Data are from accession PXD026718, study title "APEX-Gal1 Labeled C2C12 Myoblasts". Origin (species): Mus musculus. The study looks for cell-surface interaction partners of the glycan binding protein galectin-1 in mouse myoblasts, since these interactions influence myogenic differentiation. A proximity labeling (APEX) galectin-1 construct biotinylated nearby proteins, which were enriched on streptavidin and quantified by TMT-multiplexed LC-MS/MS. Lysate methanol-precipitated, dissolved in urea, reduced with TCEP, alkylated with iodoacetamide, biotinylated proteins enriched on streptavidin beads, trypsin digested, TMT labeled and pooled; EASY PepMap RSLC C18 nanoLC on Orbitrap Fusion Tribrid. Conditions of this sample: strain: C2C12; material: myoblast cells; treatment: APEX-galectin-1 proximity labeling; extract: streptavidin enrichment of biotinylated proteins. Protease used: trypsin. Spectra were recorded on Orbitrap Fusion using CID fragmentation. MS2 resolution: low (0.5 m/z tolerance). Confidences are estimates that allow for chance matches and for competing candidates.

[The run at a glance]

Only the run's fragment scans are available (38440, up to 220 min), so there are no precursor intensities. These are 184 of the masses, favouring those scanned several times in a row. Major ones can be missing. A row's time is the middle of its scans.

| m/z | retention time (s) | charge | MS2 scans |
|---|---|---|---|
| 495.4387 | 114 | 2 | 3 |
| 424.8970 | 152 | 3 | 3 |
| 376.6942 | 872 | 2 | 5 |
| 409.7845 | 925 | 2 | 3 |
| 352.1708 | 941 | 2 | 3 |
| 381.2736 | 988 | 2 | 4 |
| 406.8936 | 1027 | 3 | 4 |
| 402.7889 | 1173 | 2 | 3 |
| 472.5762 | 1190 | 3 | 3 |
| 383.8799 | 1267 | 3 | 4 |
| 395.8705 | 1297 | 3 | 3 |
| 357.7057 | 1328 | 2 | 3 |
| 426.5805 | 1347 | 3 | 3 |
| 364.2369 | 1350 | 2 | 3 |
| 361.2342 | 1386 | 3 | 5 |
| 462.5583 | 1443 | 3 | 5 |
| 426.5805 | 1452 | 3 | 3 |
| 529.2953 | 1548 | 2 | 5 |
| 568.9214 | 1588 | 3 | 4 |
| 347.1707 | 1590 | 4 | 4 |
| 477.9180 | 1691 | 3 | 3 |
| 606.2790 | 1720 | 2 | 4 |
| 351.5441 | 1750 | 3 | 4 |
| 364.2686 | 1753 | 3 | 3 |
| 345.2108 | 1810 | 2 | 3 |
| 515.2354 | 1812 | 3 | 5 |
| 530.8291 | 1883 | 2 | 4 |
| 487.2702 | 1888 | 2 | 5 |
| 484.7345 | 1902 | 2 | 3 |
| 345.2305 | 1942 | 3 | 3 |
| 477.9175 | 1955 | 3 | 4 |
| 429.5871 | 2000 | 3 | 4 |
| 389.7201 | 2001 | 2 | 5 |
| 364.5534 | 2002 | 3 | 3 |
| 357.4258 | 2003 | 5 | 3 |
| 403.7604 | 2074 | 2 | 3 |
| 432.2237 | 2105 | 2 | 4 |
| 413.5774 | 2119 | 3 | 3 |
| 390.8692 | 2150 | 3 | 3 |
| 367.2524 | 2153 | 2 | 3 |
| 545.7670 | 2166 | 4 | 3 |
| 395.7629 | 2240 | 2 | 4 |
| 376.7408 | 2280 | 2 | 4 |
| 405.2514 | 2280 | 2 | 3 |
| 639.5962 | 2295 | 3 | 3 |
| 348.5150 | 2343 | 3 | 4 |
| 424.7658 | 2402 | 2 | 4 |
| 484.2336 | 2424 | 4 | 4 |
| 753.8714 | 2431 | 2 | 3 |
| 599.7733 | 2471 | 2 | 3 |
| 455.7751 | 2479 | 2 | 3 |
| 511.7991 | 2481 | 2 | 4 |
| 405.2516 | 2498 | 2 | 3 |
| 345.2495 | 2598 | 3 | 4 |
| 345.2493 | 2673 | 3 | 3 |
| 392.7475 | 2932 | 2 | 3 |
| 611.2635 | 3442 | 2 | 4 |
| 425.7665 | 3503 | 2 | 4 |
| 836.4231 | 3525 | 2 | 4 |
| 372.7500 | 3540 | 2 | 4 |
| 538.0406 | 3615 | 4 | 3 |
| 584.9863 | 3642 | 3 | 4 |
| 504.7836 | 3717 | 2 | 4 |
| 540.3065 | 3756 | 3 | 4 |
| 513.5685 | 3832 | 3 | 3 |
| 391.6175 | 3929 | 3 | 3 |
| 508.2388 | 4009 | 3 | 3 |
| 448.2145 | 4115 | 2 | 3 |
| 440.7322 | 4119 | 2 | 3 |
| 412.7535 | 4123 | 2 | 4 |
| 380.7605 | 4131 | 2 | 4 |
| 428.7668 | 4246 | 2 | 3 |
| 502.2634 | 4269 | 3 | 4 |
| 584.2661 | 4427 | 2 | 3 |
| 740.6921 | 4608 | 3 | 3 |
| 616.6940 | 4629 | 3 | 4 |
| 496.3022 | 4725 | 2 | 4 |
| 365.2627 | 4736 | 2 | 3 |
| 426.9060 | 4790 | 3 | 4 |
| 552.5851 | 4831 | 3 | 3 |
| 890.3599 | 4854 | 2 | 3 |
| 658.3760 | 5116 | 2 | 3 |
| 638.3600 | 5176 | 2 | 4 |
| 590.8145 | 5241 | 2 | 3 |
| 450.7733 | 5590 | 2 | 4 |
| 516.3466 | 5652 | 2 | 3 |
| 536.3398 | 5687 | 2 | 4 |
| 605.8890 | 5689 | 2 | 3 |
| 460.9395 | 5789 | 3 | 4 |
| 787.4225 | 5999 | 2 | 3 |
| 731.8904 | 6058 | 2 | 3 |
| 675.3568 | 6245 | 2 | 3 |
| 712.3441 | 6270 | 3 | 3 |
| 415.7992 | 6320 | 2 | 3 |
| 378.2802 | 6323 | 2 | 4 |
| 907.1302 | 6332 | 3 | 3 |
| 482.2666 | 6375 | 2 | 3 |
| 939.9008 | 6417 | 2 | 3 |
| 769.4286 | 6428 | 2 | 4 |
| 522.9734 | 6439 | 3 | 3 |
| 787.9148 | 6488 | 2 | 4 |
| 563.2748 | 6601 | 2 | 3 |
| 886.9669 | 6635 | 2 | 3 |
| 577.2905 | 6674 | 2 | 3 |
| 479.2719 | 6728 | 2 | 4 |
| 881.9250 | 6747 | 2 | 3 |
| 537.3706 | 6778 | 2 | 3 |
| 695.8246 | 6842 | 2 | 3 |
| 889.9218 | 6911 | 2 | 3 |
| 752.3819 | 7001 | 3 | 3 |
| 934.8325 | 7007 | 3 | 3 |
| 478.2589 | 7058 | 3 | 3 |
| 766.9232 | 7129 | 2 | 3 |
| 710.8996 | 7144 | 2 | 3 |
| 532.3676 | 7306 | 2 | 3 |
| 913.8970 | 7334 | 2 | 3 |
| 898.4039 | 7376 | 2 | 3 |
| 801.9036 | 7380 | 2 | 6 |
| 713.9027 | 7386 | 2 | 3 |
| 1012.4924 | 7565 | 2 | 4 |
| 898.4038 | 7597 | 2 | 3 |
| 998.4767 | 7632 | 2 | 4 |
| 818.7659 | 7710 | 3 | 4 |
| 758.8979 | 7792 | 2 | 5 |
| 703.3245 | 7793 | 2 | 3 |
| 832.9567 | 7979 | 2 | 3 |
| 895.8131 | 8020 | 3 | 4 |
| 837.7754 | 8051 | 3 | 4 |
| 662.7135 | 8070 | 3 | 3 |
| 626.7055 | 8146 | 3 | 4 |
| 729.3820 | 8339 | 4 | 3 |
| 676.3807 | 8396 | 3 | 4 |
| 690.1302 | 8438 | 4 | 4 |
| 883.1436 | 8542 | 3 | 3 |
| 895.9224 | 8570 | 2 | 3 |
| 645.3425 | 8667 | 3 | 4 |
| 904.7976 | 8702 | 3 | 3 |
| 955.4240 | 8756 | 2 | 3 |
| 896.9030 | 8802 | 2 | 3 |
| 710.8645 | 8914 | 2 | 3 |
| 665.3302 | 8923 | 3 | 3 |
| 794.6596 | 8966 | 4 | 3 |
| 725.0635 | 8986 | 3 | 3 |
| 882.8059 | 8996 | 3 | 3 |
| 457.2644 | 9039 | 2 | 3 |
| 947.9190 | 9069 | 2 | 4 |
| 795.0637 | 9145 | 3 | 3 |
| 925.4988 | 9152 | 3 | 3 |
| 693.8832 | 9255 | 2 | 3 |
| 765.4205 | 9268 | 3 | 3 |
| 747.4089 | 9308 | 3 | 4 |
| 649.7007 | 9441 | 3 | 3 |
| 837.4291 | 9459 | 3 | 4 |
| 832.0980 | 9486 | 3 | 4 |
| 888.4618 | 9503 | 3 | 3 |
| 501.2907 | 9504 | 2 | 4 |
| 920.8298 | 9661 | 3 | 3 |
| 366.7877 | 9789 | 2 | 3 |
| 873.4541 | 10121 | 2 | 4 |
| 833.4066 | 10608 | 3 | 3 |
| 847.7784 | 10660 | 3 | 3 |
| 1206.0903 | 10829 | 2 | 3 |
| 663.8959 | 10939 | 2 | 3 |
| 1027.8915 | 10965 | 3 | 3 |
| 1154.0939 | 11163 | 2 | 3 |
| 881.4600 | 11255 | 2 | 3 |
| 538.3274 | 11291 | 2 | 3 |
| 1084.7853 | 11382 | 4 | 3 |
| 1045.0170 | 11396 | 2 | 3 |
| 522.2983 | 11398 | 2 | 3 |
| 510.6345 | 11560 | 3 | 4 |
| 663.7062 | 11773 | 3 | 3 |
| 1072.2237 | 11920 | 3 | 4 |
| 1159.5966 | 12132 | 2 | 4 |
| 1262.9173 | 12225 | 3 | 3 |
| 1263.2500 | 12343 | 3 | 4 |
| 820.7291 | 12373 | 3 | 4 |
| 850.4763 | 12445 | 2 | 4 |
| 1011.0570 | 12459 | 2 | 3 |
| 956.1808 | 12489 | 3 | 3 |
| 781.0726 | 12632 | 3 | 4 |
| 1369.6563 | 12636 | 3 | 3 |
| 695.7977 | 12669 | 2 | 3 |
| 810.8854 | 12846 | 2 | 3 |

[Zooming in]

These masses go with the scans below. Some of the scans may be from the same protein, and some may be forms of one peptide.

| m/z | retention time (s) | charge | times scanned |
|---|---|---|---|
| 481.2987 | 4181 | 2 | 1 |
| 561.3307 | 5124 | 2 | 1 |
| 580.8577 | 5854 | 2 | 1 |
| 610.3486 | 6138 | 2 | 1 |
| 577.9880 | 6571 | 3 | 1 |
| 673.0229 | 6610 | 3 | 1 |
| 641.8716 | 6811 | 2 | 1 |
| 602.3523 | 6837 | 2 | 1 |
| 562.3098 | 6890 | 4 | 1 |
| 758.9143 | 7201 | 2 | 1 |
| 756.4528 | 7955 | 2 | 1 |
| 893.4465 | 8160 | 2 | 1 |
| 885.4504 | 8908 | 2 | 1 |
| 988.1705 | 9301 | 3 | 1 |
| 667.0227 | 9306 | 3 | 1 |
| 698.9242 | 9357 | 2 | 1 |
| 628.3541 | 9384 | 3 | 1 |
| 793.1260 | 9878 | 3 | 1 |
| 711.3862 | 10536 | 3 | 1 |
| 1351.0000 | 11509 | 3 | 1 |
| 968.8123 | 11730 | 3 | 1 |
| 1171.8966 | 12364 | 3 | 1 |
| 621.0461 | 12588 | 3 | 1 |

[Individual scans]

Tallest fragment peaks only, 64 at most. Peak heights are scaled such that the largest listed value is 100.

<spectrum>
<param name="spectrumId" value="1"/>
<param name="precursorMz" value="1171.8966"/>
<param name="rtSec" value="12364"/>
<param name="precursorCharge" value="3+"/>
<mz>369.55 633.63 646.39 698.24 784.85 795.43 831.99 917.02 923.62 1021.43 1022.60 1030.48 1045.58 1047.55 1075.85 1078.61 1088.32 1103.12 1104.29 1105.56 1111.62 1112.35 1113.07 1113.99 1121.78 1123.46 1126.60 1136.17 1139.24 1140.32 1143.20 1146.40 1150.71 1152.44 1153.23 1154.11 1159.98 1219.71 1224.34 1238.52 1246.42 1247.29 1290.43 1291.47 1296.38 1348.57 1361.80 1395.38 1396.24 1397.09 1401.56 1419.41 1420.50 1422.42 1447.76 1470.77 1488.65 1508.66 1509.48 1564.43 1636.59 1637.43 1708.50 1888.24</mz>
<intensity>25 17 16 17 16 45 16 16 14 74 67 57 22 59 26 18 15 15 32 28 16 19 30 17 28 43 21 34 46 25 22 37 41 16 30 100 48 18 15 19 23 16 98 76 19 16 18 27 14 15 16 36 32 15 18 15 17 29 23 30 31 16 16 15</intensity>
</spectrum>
Explained peaks: 698.24 = y6, 795.43 = y7 +P, 1021.43 = y9 +PE, 1290.43 = y12 +PAT, 1419.41 = y13 +E, 831.99 = y15^2+ +NE, 1395.38 = b9, 1508.66 = b10 +L, 1636.59 = b11 +Q, 1047.55 = b15^2+, 1112.35 = b16^2+ +E, 1401.56 = y13-H2O, 1103.12 = b16-H2O^2+, 1246.42 = b19^2+ or b8-H2O, 1291.47 = y12 isotope, 1420.50 = y13 isotope, 1509.48 = b10 isotope, 1637.43 = b11 isotope
Putative peptide: [TMT6plex]-DFETLENWMLQTLNEEPATPEPEAEPPR via the M+1 peak 90%
From: Thioredoxin domain-containing protein 5 (Txndc5, Q91W90)

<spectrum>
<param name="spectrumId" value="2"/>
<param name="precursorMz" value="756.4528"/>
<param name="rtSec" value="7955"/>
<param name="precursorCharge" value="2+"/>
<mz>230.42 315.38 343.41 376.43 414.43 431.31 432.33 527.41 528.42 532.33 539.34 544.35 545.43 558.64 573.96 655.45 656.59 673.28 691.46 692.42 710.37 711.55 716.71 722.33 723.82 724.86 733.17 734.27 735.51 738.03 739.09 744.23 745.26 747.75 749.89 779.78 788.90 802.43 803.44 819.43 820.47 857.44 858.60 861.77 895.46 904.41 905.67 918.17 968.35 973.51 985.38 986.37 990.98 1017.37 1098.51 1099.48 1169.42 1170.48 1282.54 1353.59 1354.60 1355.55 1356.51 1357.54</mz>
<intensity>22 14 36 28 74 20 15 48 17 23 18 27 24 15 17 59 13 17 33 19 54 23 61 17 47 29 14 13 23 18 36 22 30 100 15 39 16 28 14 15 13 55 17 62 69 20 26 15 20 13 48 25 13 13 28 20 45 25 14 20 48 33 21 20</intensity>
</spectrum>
Explained peaks: 376.43 = y1 +K[TMT6plex], 539.34 = y2 +Y, 710.37 = y4 +GN, 857.44 = y5 +F, 985.38 = y6 +Q, 1098.51 = y7 +I, 1169.42 = y8 +A, 343.41 = b1 +[TMT6plex]-L, 414.43 = b2 +A, 527.41 = b3 +I, 655.45 = b4 +Q, 802.43 = b5 +F, 973.51 = b7 +GN, 315.38 = a1, 747.75 = precursor-H2O^2+, 528.42 = b3 isotope, 656.59 = b4 isotope, 711.55 = y4 isotope, 803.44 = b5 isotope, 858.60 = y5 isotope, 986.37 = y6 isotope, 1099.48 = y7 isotope, 1170.48 = y8 isotope
Putative peptide: [TMT6plex]-LAIQFGNYK[TMT6plex] 99%
From: Biglycan (Bgn, P28653)

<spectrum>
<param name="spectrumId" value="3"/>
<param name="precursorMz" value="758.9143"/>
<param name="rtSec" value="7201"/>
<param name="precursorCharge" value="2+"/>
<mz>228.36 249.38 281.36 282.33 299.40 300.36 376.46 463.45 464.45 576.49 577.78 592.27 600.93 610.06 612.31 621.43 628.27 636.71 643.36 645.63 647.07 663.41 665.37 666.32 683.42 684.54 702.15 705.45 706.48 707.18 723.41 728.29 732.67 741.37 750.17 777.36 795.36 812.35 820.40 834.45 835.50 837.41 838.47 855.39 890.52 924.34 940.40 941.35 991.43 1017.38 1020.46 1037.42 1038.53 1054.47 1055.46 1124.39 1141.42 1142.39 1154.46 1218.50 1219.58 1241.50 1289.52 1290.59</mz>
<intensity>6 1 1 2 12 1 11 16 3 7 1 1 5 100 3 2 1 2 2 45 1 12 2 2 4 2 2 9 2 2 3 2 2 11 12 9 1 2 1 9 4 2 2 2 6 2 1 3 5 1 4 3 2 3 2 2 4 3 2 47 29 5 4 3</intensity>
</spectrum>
Explained peaks: 376.46 = y1 +K[TMT6plex], 463.45 = y2 +S, 576.49 = y3 +L, 705.45 = y4 +E, 834.45 = y5 +E, 1020.46 = y6 +W, 1218.50 = y8 +PT, 610.06 = y8^2+, 645.63 = y9^2+ +A, 228.36 = b2 +NL, 299.40 = b3 +A, 683.42 = b6 +PTW, 812.35 = b7 +E, 941.35 = b8 +E, 1054.47 = b9 +L, 1141.42 = b10 +S, 600.93 = y8-H2O^2+, 666.32 = b6-NH3, 1037.42 = b9-NH3, 750.17 = precursor-H2O^2+, 464.45 = y2 isotope, 684.54 = b6 isotope, 706.48 = y4 isotope, 835.50 = y5 isotope, 1038.53 = b9-NH3 isotope, 1055.46 = b9 isotope, 1142.39 = b10 isotope, 1219.58 = y8 isotope
Putative peptide: NLAPTWEELSK[TMT6plex] 99%
From: Thioredoxin domain-containing protein 5 (Txndc5, Q91W90)

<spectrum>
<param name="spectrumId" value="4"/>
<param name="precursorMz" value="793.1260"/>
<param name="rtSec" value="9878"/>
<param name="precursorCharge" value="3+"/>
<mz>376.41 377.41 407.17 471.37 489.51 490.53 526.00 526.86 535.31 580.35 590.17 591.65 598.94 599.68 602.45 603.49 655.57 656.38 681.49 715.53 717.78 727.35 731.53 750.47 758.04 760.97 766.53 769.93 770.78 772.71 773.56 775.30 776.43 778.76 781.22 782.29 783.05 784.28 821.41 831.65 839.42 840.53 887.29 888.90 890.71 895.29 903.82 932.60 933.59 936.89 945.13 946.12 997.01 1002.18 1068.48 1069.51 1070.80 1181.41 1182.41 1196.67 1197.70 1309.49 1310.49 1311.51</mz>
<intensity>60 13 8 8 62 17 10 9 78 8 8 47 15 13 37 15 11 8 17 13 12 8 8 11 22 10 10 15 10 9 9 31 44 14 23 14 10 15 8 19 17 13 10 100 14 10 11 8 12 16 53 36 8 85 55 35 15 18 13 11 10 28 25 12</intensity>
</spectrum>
Explained peaks: -
Putative peptide: unknown

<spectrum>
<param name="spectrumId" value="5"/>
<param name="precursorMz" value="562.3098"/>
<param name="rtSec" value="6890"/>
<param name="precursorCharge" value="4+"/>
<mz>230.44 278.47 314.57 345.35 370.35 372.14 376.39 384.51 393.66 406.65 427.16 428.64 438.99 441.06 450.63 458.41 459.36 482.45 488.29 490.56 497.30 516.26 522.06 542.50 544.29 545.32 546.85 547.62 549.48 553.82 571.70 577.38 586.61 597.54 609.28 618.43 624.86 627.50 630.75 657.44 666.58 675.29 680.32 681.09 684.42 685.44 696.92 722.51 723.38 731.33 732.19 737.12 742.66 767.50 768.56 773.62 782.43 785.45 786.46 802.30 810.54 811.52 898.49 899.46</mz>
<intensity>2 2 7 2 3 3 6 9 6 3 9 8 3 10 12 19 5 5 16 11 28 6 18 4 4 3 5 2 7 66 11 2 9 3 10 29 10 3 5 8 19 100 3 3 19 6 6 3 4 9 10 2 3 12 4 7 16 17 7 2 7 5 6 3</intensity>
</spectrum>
Explained peaks: 376.39 = y1 +K[TMT6plex], 490.56 = y2 +N, 627.50 = y3 +H, 428.64 = y5^2+ +LD, 675.29 = y9^2+, 450.63 = y9^3+, 731.33 = y10^2+ +L, 488.29 = y10^3+, 782.43 = y11^2+ +T, 522.06 = y11^3+, 345.35 = b1 +[TMT6plex]-D, 458.41 = b2 +L, 684.42 = b4 +PE, 785.45 = b5 +T, 898.49 = b6 +L, 571.70 = b8^2+ +NE, 810.54 = b12^2+, 586.61 = b13^3+ +H, 767.50 = b5-H2O, 459.36 = b2 isotope, 685.44 = b4 isotope, 768.56 = b5-H2O isotope, 786.46 = b5 isotope, 899.46 = b6 isotope
Putative peptide: [TMT6plex]-DLPETLNELHLDHNK[TMT6plex] 99%
From: Biglycan (Bgn, P28653)

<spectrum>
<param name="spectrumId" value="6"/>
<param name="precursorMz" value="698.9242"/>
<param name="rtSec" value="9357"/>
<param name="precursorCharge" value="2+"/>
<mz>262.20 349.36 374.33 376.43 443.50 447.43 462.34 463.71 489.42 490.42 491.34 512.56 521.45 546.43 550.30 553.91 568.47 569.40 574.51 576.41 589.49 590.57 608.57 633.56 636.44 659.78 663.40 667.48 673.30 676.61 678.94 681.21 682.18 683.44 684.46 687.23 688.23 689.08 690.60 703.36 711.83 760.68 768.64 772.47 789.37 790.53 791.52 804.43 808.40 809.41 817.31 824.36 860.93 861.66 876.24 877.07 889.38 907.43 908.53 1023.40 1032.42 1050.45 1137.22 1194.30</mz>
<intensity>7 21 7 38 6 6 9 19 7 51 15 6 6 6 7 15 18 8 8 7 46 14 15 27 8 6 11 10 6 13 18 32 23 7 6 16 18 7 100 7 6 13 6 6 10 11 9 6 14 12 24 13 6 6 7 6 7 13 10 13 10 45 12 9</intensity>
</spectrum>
Explained peaks: 376.43 = y1 +K[TMT6plex], 490.42 = y2 +N, 589.49 = y3 +V, 789.37 = y5 +SL, 512.56 = y7^2+ +FS, 374.33 = b3 +FLL, 521.45 = b4 +F, 608.57 = b5 +S, 808.40 = b7 +SL, 907.43 = b8 +V, 772.47 = y5-NH3, 790.53 = b7-H2O, 667.48 = a6, 491.34 = y2 isotope, 590.57 = y3 isotope
Putative peptide: FLLFSSLVNK[TMT6plex] 99%
From: BOS complex subunit NOMO1 (Nomo1, Q6GQT9)

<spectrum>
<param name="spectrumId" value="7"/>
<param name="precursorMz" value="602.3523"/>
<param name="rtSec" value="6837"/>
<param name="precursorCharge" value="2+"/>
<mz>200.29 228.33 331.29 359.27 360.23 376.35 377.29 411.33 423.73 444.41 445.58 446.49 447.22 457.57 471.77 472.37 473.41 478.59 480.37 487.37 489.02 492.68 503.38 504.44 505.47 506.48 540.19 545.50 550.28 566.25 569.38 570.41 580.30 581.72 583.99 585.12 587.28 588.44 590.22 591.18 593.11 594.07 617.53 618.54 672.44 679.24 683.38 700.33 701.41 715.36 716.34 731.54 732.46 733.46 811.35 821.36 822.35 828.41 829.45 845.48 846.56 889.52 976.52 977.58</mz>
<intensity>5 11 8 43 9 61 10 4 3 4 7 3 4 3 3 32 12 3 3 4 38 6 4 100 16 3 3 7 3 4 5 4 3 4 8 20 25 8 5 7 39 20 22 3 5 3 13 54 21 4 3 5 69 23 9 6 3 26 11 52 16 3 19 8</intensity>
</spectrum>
Explained peaks: 376.35 = y1 +K[TMT6plex], 504.44 = y2 +Q, 617.53 = y3 +I, 732.46 = y4 +D, 845.48 = y5 +I, 976.52 = y6 +M, 489.02 = y6^2+, 545.50 = y7^2+ +L, 228.33 = b2 +NL, 359.27 = b3 +M, 472.37 = b4 +I, 587.28 = b5 +D, 700.33 = b6 +I, 828.41 = b7 +Q, 487.37 = y2-NH3, 715.36 = y4-NH3, 569.38 = b5-H2O, 683.38 = b6-NH3, 811.35 = b7-NH3, 200.29 = a2, 331.29 = a3, 672.44 = a6, 593.11 = precursor-H2O^2+, 360.23 = b3 isotope, 377.29 = y1 isotope, 473.41 = b4 isotope, 505.47 = y2 isotope, 588.44 = b5 isotope, 618.54 = y3 isotope, 701.41 = b6 isotope, 733.46 = y4 isotope, 829.45 = b7 isotope, 846.56 = y5 isotope, 977.58 = y6 isotope
Putative peptide: NLMIDIQK[TMT6plex] 99%
From: Cell adhesion molecule 1 (Cadm1, Q8R5M8)

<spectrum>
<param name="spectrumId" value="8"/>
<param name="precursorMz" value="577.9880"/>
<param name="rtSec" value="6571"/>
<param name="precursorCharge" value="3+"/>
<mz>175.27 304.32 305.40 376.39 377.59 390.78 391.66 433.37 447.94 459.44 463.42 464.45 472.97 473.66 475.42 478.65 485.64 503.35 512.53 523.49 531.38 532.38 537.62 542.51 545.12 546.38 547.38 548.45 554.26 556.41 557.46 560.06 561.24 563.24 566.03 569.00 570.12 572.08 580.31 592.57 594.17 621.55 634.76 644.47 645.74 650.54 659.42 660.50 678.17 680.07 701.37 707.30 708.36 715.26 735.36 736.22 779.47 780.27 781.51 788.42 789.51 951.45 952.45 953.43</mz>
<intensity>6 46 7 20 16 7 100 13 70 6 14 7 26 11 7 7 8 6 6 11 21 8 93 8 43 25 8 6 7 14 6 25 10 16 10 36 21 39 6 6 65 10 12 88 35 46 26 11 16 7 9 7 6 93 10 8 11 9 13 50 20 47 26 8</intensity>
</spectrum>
Explained peaks: 175.27 = y1 +R, 304.32 = y2 +E, 546.38 = y4 +LE, 659.42 = y5 +I, 788.42 = y6 +E, 951.45 = y7 +Y, 545.12 = y8^2+ +H, 531.38 = b3 +[TMT6plex]-STI, 644.47 = b4 +I, 781.51 = b5 +H, 537.62 = b7^2+ +YE, 594.17 = b8^2+ +I, 650.54 = b9^2+ +L, 715.26 = b10^2+ +E, 779.47 = b11^2+ +E, 503.35 = a3, 472.97 = b6^2+ or y11^3+, 572.08 = precursor-H2O^3+, 532.38 = b3 isotope, 547.38 = y4 isotope, 660.50 = y5 isotope, 789.51 = y6 isotope, 952.45 = y7 isotope
Putative peptide: [TMT6plex]-STIIHYEILEER 99%
From: Protocadherin gamma-C3 (Pcdhgc3, Q91XX1)

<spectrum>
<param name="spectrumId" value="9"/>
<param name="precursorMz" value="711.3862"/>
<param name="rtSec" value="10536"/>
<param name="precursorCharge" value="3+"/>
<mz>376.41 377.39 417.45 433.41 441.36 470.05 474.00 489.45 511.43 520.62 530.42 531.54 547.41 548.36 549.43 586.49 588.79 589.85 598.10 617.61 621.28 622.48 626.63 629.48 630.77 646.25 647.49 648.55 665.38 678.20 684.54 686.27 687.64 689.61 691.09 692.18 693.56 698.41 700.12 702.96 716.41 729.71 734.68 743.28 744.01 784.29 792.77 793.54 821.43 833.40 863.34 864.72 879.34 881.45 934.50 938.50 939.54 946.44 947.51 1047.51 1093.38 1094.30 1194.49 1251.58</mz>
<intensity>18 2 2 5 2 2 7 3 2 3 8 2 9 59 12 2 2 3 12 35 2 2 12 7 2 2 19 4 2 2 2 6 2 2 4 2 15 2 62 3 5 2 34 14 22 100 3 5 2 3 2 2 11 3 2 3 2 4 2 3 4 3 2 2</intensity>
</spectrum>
Explained peaks: 376.41 = y1 +K[TMT6plex], 433.41 = y2 +G, 548.36 = y3 +N[Deamidated], 647.49 = y4 +V, 881.45 = y6 +FS, 938.50 = y7 +G, 520.62 = y8^2+ +T, 686.27 = b5, 833.40 = b6 +F, 946.44 = b7 +L, 547.41 = b8^2+ +F, 598.10 = b9^2+ +T, 626.63 = b10^2+ +G, 700.12 = b11^2+ +F, 743.28 = b12^2+ +S, 879.34 = b15^2+ +VN[Deamidated]G, 530.42 = y3-H2O, 629.48 = y4-H2O, 716.41 = y5-H2O, 617.61 = b10-H2O^2+, 691.09 = b11-H2O^2+, 784.29 = b13-H2O^2+, 734.68 = y5 or b12-H2O^2+, 377.39 = y1 isotope, 531.54 = y3-H2O isotope, 549.43 = y3 isotope, 648.55 = y4 isotope, 939.54 = y7 isotope, 947.51 = b7 isotope
Putative peptide: [TMT6plex]-GGDINFLFTGFSVN[Deamidated]GK[TMT6plex] 98%
From: BOS complex subunit NOMO1 (Nomo1, Q6GQT9)

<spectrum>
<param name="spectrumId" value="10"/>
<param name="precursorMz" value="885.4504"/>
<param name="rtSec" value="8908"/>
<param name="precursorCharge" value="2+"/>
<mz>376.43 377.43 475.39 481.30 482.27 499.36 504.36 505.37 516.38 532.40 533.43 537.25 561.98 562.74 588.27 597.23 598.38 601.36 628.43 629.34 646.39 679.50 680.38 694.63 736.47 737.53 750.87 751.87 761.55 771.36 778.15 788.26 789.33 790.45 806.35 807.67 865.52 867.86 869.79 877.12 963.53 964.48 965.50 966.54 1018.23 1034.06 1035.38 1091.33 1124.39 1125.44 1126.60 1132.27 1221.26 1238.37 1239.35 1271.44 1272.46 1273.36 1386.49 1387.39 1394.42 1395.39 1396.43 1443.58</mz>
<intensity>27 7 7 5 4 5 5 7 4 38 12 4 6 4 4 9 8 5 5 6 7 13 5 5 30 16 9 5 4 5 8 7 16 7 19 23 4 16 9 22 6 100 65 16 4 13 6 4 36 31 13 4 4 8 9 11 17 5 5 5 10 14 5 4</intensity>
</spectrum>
Explained peaks: 376.43 = y1 +K[TMT6plex], 475.39 = y2 +V, 532.40 = y3 +G, 679.50 = y4 +F, 736.47 = y5 +G, 964.48 = y7 +PM, 1124.39 = y8 +C[Carbamidomethyl], 1271.44 = y9 +F, 750.87 = y11^2+ +ND, 807.67 = y12^2+ +I, 499.36 = b5, 646.39 = b6 +F, 806.35 = b7 +C[Carbamidomethyl], 1091.33 = b10 +PMG, 1238.37 = b11 +F, 1394.42 = b13 +GV, 481.30 = b5-H2O, 628.43 = b6-H2O, 629.34 = b6-NH3, 788.26 = b7-H2O, 789.33 = b7-NH3, 377.43 = y1 isotope, 533.43 = y3 isotope, 680.38 = y4 isotope, 737.53 = y5 isotope, 790.45 = b7-NH3 isotope, 965.50 = y7 isotope, 1125.44 = y8 isotope
Putative peptide: VGINDFC[Carbamidomethyl]PMGFGVK[TMT6plex] 99%
From: Biglycan (Bgn, P28653)

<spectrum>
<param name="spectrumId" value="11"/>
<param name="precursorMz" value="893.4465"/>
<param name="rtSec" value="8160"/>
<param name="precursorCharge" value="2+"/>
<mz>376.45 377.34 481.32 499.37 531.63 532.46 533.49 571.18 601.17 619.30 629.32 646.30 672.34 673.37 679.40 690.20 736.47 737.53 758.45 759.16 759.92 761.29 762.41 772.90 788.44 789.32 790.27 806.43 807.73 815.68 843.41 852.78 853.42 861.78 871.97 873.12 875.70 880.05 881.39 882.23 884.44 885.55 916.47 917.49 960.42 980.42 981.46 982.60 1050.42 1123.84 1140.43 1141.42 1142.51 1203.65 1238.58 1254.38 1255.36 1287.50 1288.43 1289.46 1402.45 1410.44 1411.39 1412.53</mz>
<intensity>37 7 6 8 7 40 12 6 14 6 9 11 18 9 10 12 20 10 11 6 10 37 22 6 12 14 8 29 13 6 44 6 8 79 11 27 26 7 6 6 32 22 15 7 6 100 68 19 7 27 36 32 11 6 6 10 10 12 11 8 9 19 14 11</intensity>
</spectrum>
Compared with scan 10, this peptide measures about 15.99 Da heavier. Recurring here: scan 10's b5, b6, b7, y1, y3, y4 and y5. Shifted by that mass: scan 10's b11 to 1254.38, b13 to 1410.44, y7 to 980.42, y8 to 1140.43, y9 to 1287.50.
Explained peaks: 376.45 = y1 +K[TMT6plex], 532.46 = y3 +GV, 679.40 = y4 +F, 736.47 = y5 +G, 980.42 = y7 +PM[Oxidation], 1140.43 = y8 +C[Carbamidomethyl], 1287.50 = y9 +F, 1402.45 = y10 +D, 759.16 = y11^2+ +N, 815.68 = y12^2+ +I, 499.37 = b5, 646.30 = b6 +F, 806.43 = b7 +C[Carbamidomethyl], 1050.42 = b9 +PM[Oxidation], 1254.38 = b11 +GF, 1410.44 = b13 +GV, 481.32 = b5-H2O, 629.32 = b6-NH3, 788.44 = b7-H2O, 789.32 = b7-NH3, 884.44 = precursor-H2O^2+, 377.34 = y1 isotope, 533.49 = y3 isotope, 737.53 = y5 isotope, 790.27 = b7-NH3 isotope, 981.46 = y7 isotope, 1141.42 = y8 isotope, 1255.36 = b11 isotope, 1288.43 = y9 isotope, 1411.39 = b13 isotope
Putative peptide: VGINDFC[Carbamidomethyl]PM[Oxidation]GFGVK[TMT6plex] 98%
From: Biglycan (Bgn, P28653)

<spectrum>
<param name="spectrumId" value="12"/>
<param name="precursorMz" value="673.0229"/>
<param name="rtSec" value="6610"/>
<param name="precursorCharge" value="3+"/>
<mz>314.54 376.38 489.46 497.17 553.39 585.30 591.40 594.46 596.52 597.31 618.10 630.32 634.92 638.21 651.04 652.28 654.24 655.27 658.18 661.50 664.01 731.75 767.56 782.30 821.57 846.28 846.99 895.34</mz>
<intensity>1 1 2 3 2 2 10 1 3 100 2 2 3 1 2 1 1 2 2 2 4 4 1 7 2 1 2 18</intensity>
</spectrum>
Explained peaks: 731.75 = y10^2+, 782.30 = y11^2+ +T, 597.31 = y13^3+ +PE, 634.92 = y14^3+ +L, 821.57 = b14^2+, 591.40 = y13-H2O^3+ or y13-NH3^3+, 895.34 = y13^2+ or b8-NH3
Putative peptide: DLPETLNELHLDHNK[TMT6plex] 99%
From: Biglycan (Bgn, P28653)

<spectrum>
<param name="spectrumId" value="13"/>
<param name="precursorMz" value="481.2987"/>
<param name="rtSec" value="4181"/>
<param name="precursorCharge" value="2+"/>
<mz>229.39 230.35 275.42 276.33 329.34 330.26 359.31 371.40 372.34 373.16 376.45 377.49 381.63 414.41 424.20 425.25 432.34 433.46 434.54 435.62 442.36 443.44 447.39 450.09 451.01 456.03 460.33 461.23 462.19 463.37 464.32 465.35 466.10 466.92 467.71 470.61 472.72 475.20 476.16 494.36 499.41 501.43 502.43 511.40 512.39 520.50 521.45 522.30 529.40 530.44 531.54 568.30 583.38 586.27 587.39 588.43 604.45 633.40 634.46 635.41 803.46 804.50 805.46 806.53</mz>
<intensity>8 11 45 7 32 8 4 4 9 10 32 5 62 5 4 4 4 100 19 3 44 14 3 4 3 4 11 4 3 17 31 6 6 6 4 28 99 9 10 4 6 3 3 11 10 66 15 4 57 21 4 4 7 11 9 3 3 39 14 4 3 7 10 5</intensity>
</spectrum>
Explained peaks: 376.45 = y1 +K[TMT6plex], 433.46 = y2 +G, 520.50 = y3 +S, 633.40 = y4 +L, 381.63 = y5^2+ +Q, 329.34 = b3 +SLQ, 442.36 = b4 +L, 529.40 = b5 +S, 586.27 = b6 +G, 359.31 = y1-NH3, 502.43 = y3-H2O, 425.25 = b4-NH3, 511.40 = b5-H2O, 472.72 = precursor-H2O^2+, 377.49 = y1 isotope, 434.54 = y2 isotope, 443.44 = b4 isotope, 521.45 = y3 isotope, 530.44 = b5 isotope, 634.46 = y4 isotope
Putative peptide: SLQLSGK[TMT6plex] 98%
From: BOS complex subunit NOMO1 (Nomo1, Q6GQT9)

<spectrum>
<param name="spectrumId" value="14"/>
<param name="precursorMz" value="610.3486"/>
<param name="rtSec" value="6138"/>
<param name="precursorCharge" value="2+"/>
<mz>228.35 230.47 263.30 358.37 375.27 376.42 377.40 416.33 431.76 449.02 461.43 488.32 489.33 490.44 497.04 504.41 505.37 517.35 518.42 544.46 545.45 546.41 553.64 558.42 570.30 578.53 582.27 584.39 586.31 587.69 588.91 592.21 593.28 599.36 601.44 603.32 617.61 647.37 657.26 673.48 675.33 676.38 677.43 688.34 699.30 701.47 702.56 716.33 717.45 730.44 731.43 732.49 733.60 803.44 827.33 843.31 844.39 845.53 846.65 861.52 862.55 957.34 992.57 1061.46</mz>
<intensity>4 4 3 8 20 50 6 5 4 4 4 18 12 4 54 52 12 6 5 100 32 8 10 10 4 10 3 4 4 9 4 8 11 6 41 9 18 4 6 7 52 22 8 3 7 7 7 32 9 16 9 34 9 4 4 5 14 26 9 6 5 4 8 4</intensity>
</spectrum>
Compared with scan 7, this peptide measures about 15.99 Da heavier. Recurring here: that scan's b2, y1, y2, y3, y4 and y5. Moved by the same mass: that scan's b3 to 375.27, b4 to 488.32, b5 to 603.32, b6 to 716.33, b7 to 844.39.
Explained peaks: 376.42 = y1 +K[TMT6plex], 504.41 = y2 +Q, 617.61 = y3 +I, 732.49 = y4 +D, 845.53 = y5 +I, 992.57 = y6 +M[Oxidation], 497.04 = y6^2+, 553.64 = y7^2+ +L, 228.35 = b2 +NL, 375.27 = b3 +M[Oxidation], 488.32 = b4 +I, 603.32 = b5 +D, 716.33 = b6 +I, 844.39 = b7 +Q, 586.31 = b5-NH3, 699.30 = b6-NH3, 358.37 = y1-H2O or b3-NH3, 601.44 = precursor-H2O^2+, 377.40 = y1 isotope, 505.37 = y2 isotope, 717.45 = b6 isotope, 733.60 = y4 isotope, 846.65 = y5 isotope
Putative peptide: NLM[Oxidation]IDIQK[TMT6plex] 99%
From: Cell adhesion molecule 1 (Cadm1, Q8R5M8)

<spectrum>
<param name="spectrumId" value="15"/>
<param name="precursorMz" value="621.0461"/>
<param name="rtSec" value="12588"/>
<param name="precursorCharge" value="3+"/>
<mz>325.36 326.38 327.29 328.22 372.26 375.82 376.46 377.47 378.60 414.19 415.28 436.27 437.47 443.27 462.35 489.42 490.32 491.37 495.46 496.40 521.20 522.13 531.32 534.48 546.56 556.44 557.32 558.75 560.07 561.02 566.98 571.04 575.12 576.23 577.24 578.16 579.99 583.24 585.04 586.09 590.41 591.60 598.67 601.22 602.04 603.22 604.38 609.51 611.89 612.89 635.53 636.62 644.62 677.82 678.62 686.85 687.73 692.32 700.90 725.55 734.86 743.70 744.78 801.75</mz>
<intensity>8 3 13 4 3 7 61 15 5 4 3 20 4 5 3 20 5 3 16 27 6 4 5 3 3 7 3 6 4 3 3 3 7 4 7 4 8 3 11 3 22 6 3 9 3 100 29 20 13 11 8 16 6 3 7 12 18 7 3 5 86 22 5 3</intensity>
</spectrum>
Explained peaks: 376.46 = y1 +K[TMT6plex], 489.42 = y2 +I, 590.41 = y3 +T, 579.99 = b11^2+, 636.62 = b12^2+ +L, 686.85 = b13^2+ +T, 743.70 = b14^2+ +I, 734.86 = b14-H2O^2+, 377.47 = y1 isotope, 490.32 = y2 isotope, 591.60 = y3 isotope
Putative peptide: ELFALDLVTGVLTIK[TMT6plex] 45% / another sequence or form 55%
From: Protocadherin gamma-C3 (Pcdhgc3, Q91XX1), if the peptide is right

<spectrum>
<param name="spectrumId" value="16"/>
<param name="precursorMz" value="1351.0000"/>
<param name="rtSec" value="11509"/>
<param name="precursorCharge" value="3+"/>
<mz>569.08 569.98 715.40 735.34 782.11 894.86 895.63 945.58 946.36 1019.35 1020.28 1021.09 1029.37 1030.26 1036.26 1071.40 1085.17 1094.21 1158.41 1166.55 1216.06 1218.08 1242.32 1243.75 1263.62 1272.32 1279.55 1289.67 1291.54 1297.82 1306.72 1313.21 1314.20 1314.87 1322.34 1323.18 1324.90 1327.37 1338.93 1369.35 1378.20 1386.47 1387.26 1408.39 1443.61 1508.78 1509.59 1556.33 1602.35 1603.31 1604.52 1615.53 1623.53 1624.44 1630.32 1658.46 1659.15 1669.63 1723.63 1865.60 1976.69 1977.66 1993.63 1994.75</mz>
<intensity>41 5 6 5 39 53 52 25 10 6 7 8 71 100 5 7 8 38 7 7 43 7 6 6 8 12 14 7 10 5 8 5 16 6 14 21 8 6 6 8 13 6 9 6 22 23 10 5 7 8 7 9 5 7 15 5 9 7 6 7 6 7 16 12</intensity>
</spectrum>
Explained peaks: 715.40 = y4, 569.08 = y8^2+, 782.11 = y12^2+, 894.86 = y14^2+ +PE, 945.58 = y15^2+ +T, 1029.37 = y17^2+ +PA, 1094.21 = y18^2+ +E, 1216.06 = y20^2+ +NE, 1272.32 = y21^2+ +L, 1323.18 = y22^2+ +T, 1443.61 = y24^2+ +LQ, 1659.15 = y27^2+ +NWM, 1723.63 = y28^2+ +E, 735.34 = b6, 1166.55 = b9 +NWM, 1279.55 = b10 +L, 1993.63 = b16, 1085.17 = y18-H2O^2+, 1624.44 = b28-H2O^2+, 1378.20 = y23-NH3^2+ or y23-H2O^2+, 1508.78 = y25^2+ or b12, 1994.75 = b16 isotope
Putative peptide: DFETLENWMLQTLNEEPATPEPEAEPPRAPELK[TMT6plex] 90%
From: Thioredoxin domain-containing protein 5 (Txndc5, Q91W90)

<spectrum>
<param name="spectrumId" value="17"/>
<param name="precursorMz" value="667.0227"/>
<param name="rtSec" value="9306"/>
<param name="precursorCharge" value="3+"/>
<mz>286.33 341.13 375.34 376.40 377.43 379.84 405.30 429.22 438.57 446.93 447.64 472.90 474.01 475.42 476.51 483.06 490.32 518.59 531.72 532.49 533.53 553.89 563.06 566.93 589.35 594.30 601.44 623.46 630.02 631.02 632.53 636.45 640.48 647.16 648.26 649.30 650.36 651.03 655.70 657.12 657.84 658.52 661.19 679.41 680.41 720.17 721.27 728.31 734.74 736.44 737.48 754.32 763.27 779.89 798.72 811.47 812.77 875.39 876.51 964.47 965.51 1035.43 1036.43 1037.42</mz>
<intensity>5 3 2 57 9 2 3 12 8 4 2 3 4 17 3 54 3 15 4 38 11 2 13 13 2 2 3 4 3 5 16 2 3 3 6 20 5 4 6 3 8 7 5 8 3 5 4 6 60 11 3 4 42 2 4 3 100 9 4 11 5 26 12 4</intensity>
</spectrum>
Relative to scan 10, this peptide measures about 229.16 Da heavier. The peaks in common include scan 10's y1, y2, y3, y4, y5 and y7. Shifted by that mass: that scan's b5 to 728.31, b6 to 875.39, b7 to 1035.43.
Explained peaks: 376.40 = y1 +K[TMT6plex], 475.42 = y2 +V, 532.49 = y3 +G, 679.41 = y4 +F, 736.44 = y5 +G, 964.47 = y7 +PM, 483.06 = y7^2+, 563.06 = y8^2+ +C[Carbamidomethyl], 636.45 = y9^2+ +F, 728.31 = b5, 875.39 = b6 +F, 1035.43 = b7 +C[Carbamidomethyl], 518.59 = b7^2+, 566.93 = b8^2+ +P, 632.53 = b9^2+ +M, 734.74 = b11^2+ +GF, 763.27 = b12^2+ +G, 812.77 = b13^2+ +V, 377.43 = y1 isotope, 476.51 = y2 isotope, 533.53 = y3 isotope, 680.41 = y4 isotope, 737.48 = y5 isotope, 876.51 = b6 isotope, 965.51 = y7 isotope, 1036.43 = b7 isotope
Putative peptide: [TMT6plex]-VGINDFC[Carbamidomethyl]PMGFGVK[TMT6plex] 99%
From: Biglycan (Bgn, P28653)

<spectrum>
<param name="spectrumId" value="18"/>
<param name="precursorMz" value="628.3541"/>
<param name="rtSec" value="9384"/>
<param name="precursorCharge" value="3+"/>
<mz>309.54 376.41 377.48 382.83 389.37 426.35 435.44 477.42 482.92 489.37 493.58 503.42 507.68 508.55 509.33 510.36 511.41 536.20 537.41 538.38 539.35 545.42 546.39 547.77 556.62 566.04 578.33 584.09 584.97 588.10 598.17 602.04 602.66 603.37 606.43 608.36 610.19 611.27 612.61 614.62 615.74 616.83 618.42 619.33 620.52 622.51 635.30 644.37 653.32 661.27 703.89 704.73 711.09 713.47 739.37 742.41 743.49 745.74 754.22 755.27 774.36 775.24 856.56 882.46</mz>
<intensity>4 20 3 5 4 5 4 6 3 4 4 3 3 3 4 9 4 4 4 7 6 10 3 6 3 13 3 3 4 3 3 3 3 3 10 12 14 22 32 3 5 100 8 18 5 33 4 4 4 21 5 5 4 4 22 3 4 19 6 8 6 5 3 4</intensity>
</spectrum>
Explained peaks: 376.41 = y1 +K[TMT6plex], 477.42 = y2 +T, 389.37 = b4, 545.42 = b6 +GV, 745.74 = b15-H2O^2+, 622.51 = precursor-H2O^3+, 377.48 = y1 isotope, 546.39 = b6 isotope
Putative peptide: LGFAGVVQEISFGTTK[TMT6plex] 99%
From: T-complex protein 1 subunit epsilon (Cct5, P80316)

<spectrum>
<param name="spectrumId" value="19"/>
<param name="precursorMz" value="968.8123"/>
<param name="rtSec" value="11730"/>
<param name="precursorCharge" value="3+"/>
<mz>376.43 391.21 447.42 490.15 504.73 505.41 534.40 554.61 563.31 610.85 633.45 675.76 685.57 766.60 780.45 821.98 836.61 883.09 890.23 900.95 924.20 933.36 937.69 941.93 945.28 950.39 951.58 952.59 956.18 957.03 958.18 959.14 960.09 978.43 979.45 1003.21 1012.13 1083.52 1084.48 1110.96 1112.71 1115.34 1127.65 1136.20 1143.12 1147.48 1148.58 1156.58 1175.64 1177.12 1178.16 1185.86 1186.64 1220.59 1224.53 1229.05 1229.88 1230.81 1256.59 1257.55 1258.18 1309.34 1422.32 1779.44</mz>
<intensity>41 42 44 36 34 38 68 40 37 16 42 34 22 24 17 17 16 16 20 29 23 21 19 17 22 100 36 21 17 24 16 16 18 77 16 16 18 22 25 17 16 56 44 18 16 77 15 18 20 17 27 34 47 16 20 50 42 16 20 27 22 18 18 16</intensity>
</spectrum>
Explained peaks: 376.43 = y1 +K[TMT6plex], 447.42 = y2 +A, 534.40 = y3 +S, 633.45 = y4 +V, 780.45 = y5 +F, 978.43 = y7 +PT, 490.15 = y7^2+, 563.31 = y8^2+ +F, 685.57 = y10^2+ +DE, 1112.71 = y18^2+, 1156.58 = y19^2+ +S, 1185.86 = b21^2+, 959.14 = y15-H2O^2+, 1127.65 = b20-H2O^2+, 1177.12 = b21-H2O^2+, 1220.59 = b22-H2O^2+ or y20-H2O^2+, 979.45 = y7 isotope
Putative peptide: ESETFSDSSPIEIIDEFPTFVSAK[TMT6plex] 99%
From: Reticulon-4 (Rtn4, Q99P72)

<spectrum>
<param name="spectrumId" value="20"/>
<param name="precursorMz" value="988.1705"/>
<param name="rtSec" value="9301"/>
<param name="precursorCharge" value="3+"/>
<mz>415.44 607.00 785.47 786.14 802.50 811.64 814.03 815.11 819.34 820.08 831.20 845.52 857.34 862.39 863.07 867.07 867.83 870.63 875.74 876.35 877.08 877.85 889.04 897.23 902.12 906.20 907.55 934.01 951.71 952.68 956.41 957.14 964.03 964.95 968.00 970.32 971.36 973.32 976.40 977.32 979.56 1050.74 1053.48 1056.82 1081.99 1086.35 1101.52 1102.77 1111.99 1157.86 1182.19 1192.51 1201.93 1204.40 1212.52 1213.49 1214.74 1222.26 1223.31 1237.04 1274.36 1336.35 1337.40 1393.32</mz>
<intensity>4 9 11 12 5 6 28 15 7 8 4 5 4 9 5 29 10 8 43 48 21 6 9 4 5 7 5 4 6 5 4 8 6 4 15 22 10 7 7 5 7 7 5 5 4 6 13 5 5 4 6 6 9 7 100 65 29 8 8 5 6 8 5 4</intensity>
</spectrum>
Explained peaks: 1212.52 = y10, 607.00 = y10^2+, 785.47 = y11^2+ +K[TMT6plex], 814.03 = y12^2+ +G, 870.63 = y13^2+ +I, 906.20 = y14^2+ +A, 1050.74 = y16^2+ +C[Carbamidomethyl]E, 1101.52 = y17^2+ +T, 1157.86 = y18^2+ +L, 1222.26 = y19^2+ +E, 876.35 = b14^2+, 1201.93 = b20^2+, 867.07 = b14-H2O^2+, 1336.35 = b22-H2O^2+ or b12, 1213.49 = y10 isotope
Putative peptide: EGDAFELTC[Carbamidomethyl]EAIGK[TMT6plex]PQPVMVTWVR 99%
From: Cell adhesion molecule 1 (Cadm1, Q8R5M8)

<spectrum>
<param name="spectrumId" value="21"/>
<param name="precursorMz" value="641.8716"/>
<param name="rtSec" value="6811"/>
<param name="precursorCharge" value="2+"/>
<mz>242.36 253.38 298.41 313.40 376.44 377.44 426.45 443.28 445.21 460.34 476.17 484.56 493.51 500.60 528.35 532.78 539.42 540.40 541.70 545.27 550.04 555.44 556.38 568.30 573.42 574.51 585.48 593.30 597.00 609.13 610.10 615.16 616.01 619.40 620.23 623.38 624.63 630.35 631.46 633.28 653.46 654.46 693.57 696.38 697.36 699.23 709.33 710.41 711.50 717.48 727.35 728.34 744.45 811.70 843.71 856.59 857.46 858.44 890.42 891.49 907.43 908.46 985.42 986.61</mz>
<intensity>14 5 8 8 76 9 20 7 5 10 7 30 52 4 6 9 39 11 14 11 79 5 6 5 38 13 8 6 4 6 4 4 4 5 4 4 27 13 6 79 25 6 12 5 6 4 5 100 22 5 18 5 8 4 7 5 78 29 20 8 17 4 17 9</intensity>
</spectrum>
Against scan 2, the neutral mass is about 229.16 Da lighter. Recurring here: that scan's y1, y2, y4, y5 and y6. Shifted by that mass: that scan's b3 to 298.41, b4 to 426.45, b5 to 573.42, b7 to 744.45.
Explained peaks: 376.44 = y1 +K[TMT6plex], 539.42 = y2 +Y, 653.46 = y3 +N, 710.41 = y4 +G, 857.46 = y5 +F, 985.42 = y6 +Q, 493.51 = y6^2+, 550.04 = y7^2+ +I, 585.48 = y8^2+ +A, 298.41 = b3 +LAI, 426.45 = b4 +Q, 573.42 = b5 +F, 630.35 = b6 +G, 744.45 = b7 +N, 907.43 = b8 +Y, 555.44 = b5-H2O, 556.38 = b5-NH3, 727.35 = b7-NH3, 890.42 = b8-NH3, 633.28 = precursor-H2O^2+, 377.44 = y1 isotope, 540.40 = y2 isotope, 574.51 = b5 isotope, 631.46 = b6 isotope, 654.46 = y3 isotope, 711.50 = y4 isotope, 728.34 = b7-NH3 isotope, 858.44 = y5 isotope, 891.49 = b8-NH3 isotope, 908.46 = b8 isotope, 986.61 = y6 isotope
Putative peptide: LAIQFGNYK[TMT6plex] 99%
From: Biglycan (Bgn, P28653)

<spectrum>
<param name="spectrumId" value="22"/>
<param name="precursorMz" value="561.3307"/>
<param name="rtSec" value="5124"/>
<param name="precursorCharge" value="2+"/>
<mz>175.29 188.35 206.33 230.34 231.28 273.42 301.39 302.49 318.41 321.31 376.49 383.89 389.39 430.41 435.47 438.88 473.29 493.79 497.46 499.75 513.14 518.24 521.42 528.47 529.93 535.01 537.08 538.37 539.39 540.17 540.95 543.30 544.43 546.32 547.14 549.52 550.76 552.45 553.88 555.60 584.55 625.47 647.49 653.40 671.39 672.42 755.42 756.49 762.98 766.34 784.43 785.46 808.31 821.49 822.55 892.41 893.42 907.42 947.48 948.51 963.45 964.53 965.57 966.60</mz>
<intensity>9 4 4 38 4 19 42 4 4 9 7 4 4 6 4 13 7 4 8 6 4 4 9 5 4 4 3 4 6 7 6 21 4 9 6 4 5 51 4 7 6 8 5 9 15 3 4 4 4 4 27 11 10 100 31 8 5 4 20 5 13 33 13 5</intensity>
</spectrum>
Explained peaks: 175.29 = y1 +R, 538.37 = y4 +SLY, 625.47 = y5 +S, 821.49 = y7 +PV, 301.39 = b1 +[TMT6plex]-A, 497.46 = b3 +PV, 584.55 = b4 +S, 671.39 = b5 +S, 784.43 = b6 +L, 947.48 = b7 +Y, 321.31 = y2-NH3, 521.42 = y4-NH3, 653.40 = b5-H2O, 273.42 = a1, 552.45 = precursor-H2O^2+, 672.42 = b5 isotope, 785.46 = b6 isotope, 822.55 = y7 isotope, 948.51 = b7 isotope
Putative peptide: [TMT6plex]-APVSSLYR 98%
From: Protocadherin gamma-C3 (Pcdhgc3, Q91XX1)

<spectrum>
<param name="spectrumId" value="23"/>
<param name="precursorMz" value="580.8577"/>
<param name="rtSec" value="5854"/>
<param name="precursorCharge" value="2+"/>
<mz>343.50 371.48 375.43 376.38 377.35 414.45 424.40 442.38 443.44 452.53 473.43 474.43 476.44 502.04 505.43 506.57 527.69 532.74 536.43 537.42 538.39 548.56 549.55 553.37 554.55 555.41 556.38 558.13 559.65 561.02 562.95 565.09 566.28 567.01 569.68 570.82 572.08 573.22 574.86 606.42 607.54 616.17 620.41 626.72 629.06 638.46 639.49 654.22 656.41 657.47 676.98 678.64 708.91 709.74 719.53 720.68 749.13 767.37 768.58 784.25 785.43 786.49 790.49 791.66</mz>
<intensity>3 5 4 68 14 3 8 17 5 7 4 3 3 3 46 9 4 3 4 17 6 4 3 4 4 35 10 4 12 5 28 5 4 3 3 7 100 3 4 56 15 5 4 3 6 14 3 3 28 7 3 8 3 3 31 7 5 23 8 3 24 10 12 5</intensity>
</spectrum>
Explained peaks: 376.38 = y1 +K[TMT6plex], 505.43 = y2 +E, 606.42 = y3 +T, 719.53 = y4 +L, 790.49 = y5 +A, 442.38 = b5, 555.41 = b6 +L, 656.41 = b7 +T, 785.43 = b8 +E, 424.40 = b5-H2O, 537.42 = b6-H2O, 638.46 = b7-H2O, 767.37 = b8-H2O, 572.08 = precursor-H2O^2+, 377.35 = y1 isotope, 443.44 = b5 isotope, 506.57 = y2 isotope, 538.39 = b6-H2O isotope, 556.38 = b6 isotope, 607.54 = y3 isotope, 639.49 = b7-H2O isotope, 657.47 = b7 isotope, 720.68 = y4 isotope, 786.49 = b8 isotope, 791.66 = y5 isotope
Putative peptide: GTVLALTEK[TMT6plex] 99%
From: Thioredoxin domain-containing protein 5 (Txndc5, Q91W90)

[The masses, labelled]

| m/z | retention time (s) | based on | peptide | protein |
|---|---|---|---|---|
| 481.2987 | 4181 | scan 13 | SLQLSGK[TMT6plex] | Nomo1 |
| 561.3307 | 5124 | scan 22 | [TMT6plex]-APVSSLYR | Pcdhgc3 |
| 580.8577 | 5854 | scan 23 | GTVLALTEK[TMT6plex] | Txndc5 |
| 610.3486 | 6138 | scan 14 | NLM[Oxidation]IDIQK[TMT6plex] | Cadm1 |
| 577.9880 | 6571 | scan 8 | [TMT6plex]-STIIHYEILEER | Pcdhgc3 |
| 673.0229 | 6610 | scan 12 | DLPETLNELHLDHNK[TMT6plex] | Bgn |
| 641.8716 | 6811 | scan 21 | LAIQFGNYK[TMT6plex] | Bgn |
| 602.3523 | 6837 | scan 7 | NLMIDIQK[TMT6plex] | Cadm1 |
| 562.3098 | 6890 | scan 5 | [TMT6plex]-DLPETLNELHLDHNK[TMT6plex] | Bgn |
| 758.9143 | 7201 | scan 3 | NLAPTWEELSK[TMT6plex] | Txndc5 |
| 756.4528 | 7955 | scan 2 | [TMT6plex]-LAIQFGNYK[TMT6plex] | Bgn |
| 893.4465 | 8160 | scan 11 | VGINDFC[Carbamidomethyl]PM[Oxidation]GFGVK[TMT6plex] | Bgn |
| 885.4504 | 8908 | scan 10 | VGINDFC[Carbamidomethyl]PMGFGVK[TMT6plex] | Bgn |
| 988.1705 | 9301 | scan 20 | EGDAFELTC[Carbamidomethyl]EAIGK[TMT6plex]PQPVMVTWVR | Cadm1 |
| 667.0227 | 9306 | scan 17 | [TMT6plex]-VGINDFC[Carbamidomethyl]PMGFGVK[TMT6plex] | Bgn |
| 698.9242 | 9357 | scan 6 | FLLFSSLVNK[TMT6plex] | Nomo1 |
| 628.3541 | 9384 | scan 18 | LGFAGVVQEISFGTTK[TMT6plex] | Cct5 |
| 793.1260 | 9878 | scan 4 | unlabelled | - |
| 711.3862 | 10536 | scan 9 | [TMT6plex]-GGDINFLFTGFSVN[Deamidated]GK[TMT6plex] | Nomo1 |
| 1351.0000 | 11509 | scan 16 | DFETLENWMLQTLNEEPATPEPEAEPPRAPELK[TMT6plex] | Txndc5 |
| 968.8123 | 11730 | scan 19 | ESETFSDSSPIEIIDEFPTFVSAK[TMT6plex] | Rtn4 |
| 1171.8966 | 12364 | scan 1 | [TMT6plex]-DFETLENWMLQTLNEEPATPEPEAEPPR via the M+1 peak | Txndc5 |
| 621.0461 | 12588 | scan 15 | ELFALDLVTGVLTIK[TMT6plex] (only a guess) | Pcdhgc3, if the peptide is right |

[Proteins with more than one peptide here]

- Scans 1, 3, 16 and 23: 4 peptides of Thioredoxin domain-containing protein 5 (Txndc5, Q91W90). These scans cover residues 142-174, 307-315 and 340-350 of its 417 residues.
- Scans 2, 5, 10, 11, 12, 17 and 21: 3 peptides of Biglycan (Bgn, P28653). These scans cover residues 227-241, 316-329 and 360-368 of its 369 residues.
- Scans 6, 9 and 13: 3 peptides of BOS complex subunit NOMO1 (Nomo1, Q6GQT9). These scans cover residues 111-126, 227-236 and 525-531 of its 1214 residues.
- Scans 7, 14 and 20: 2 peptides of Cell adhesion molecule 1 (Cadm1, Q8R5M8). These scans cover residues 149-156 and 262-285 of its 456 residues.
- Scans 8 and 22: 2 peptides of Protocadherin gamma-C3 (Pcdhgc3, Q91XX1). These scans cover residues 30-41 and 729-736 of its 934 residues. Scan 15 may belong here too.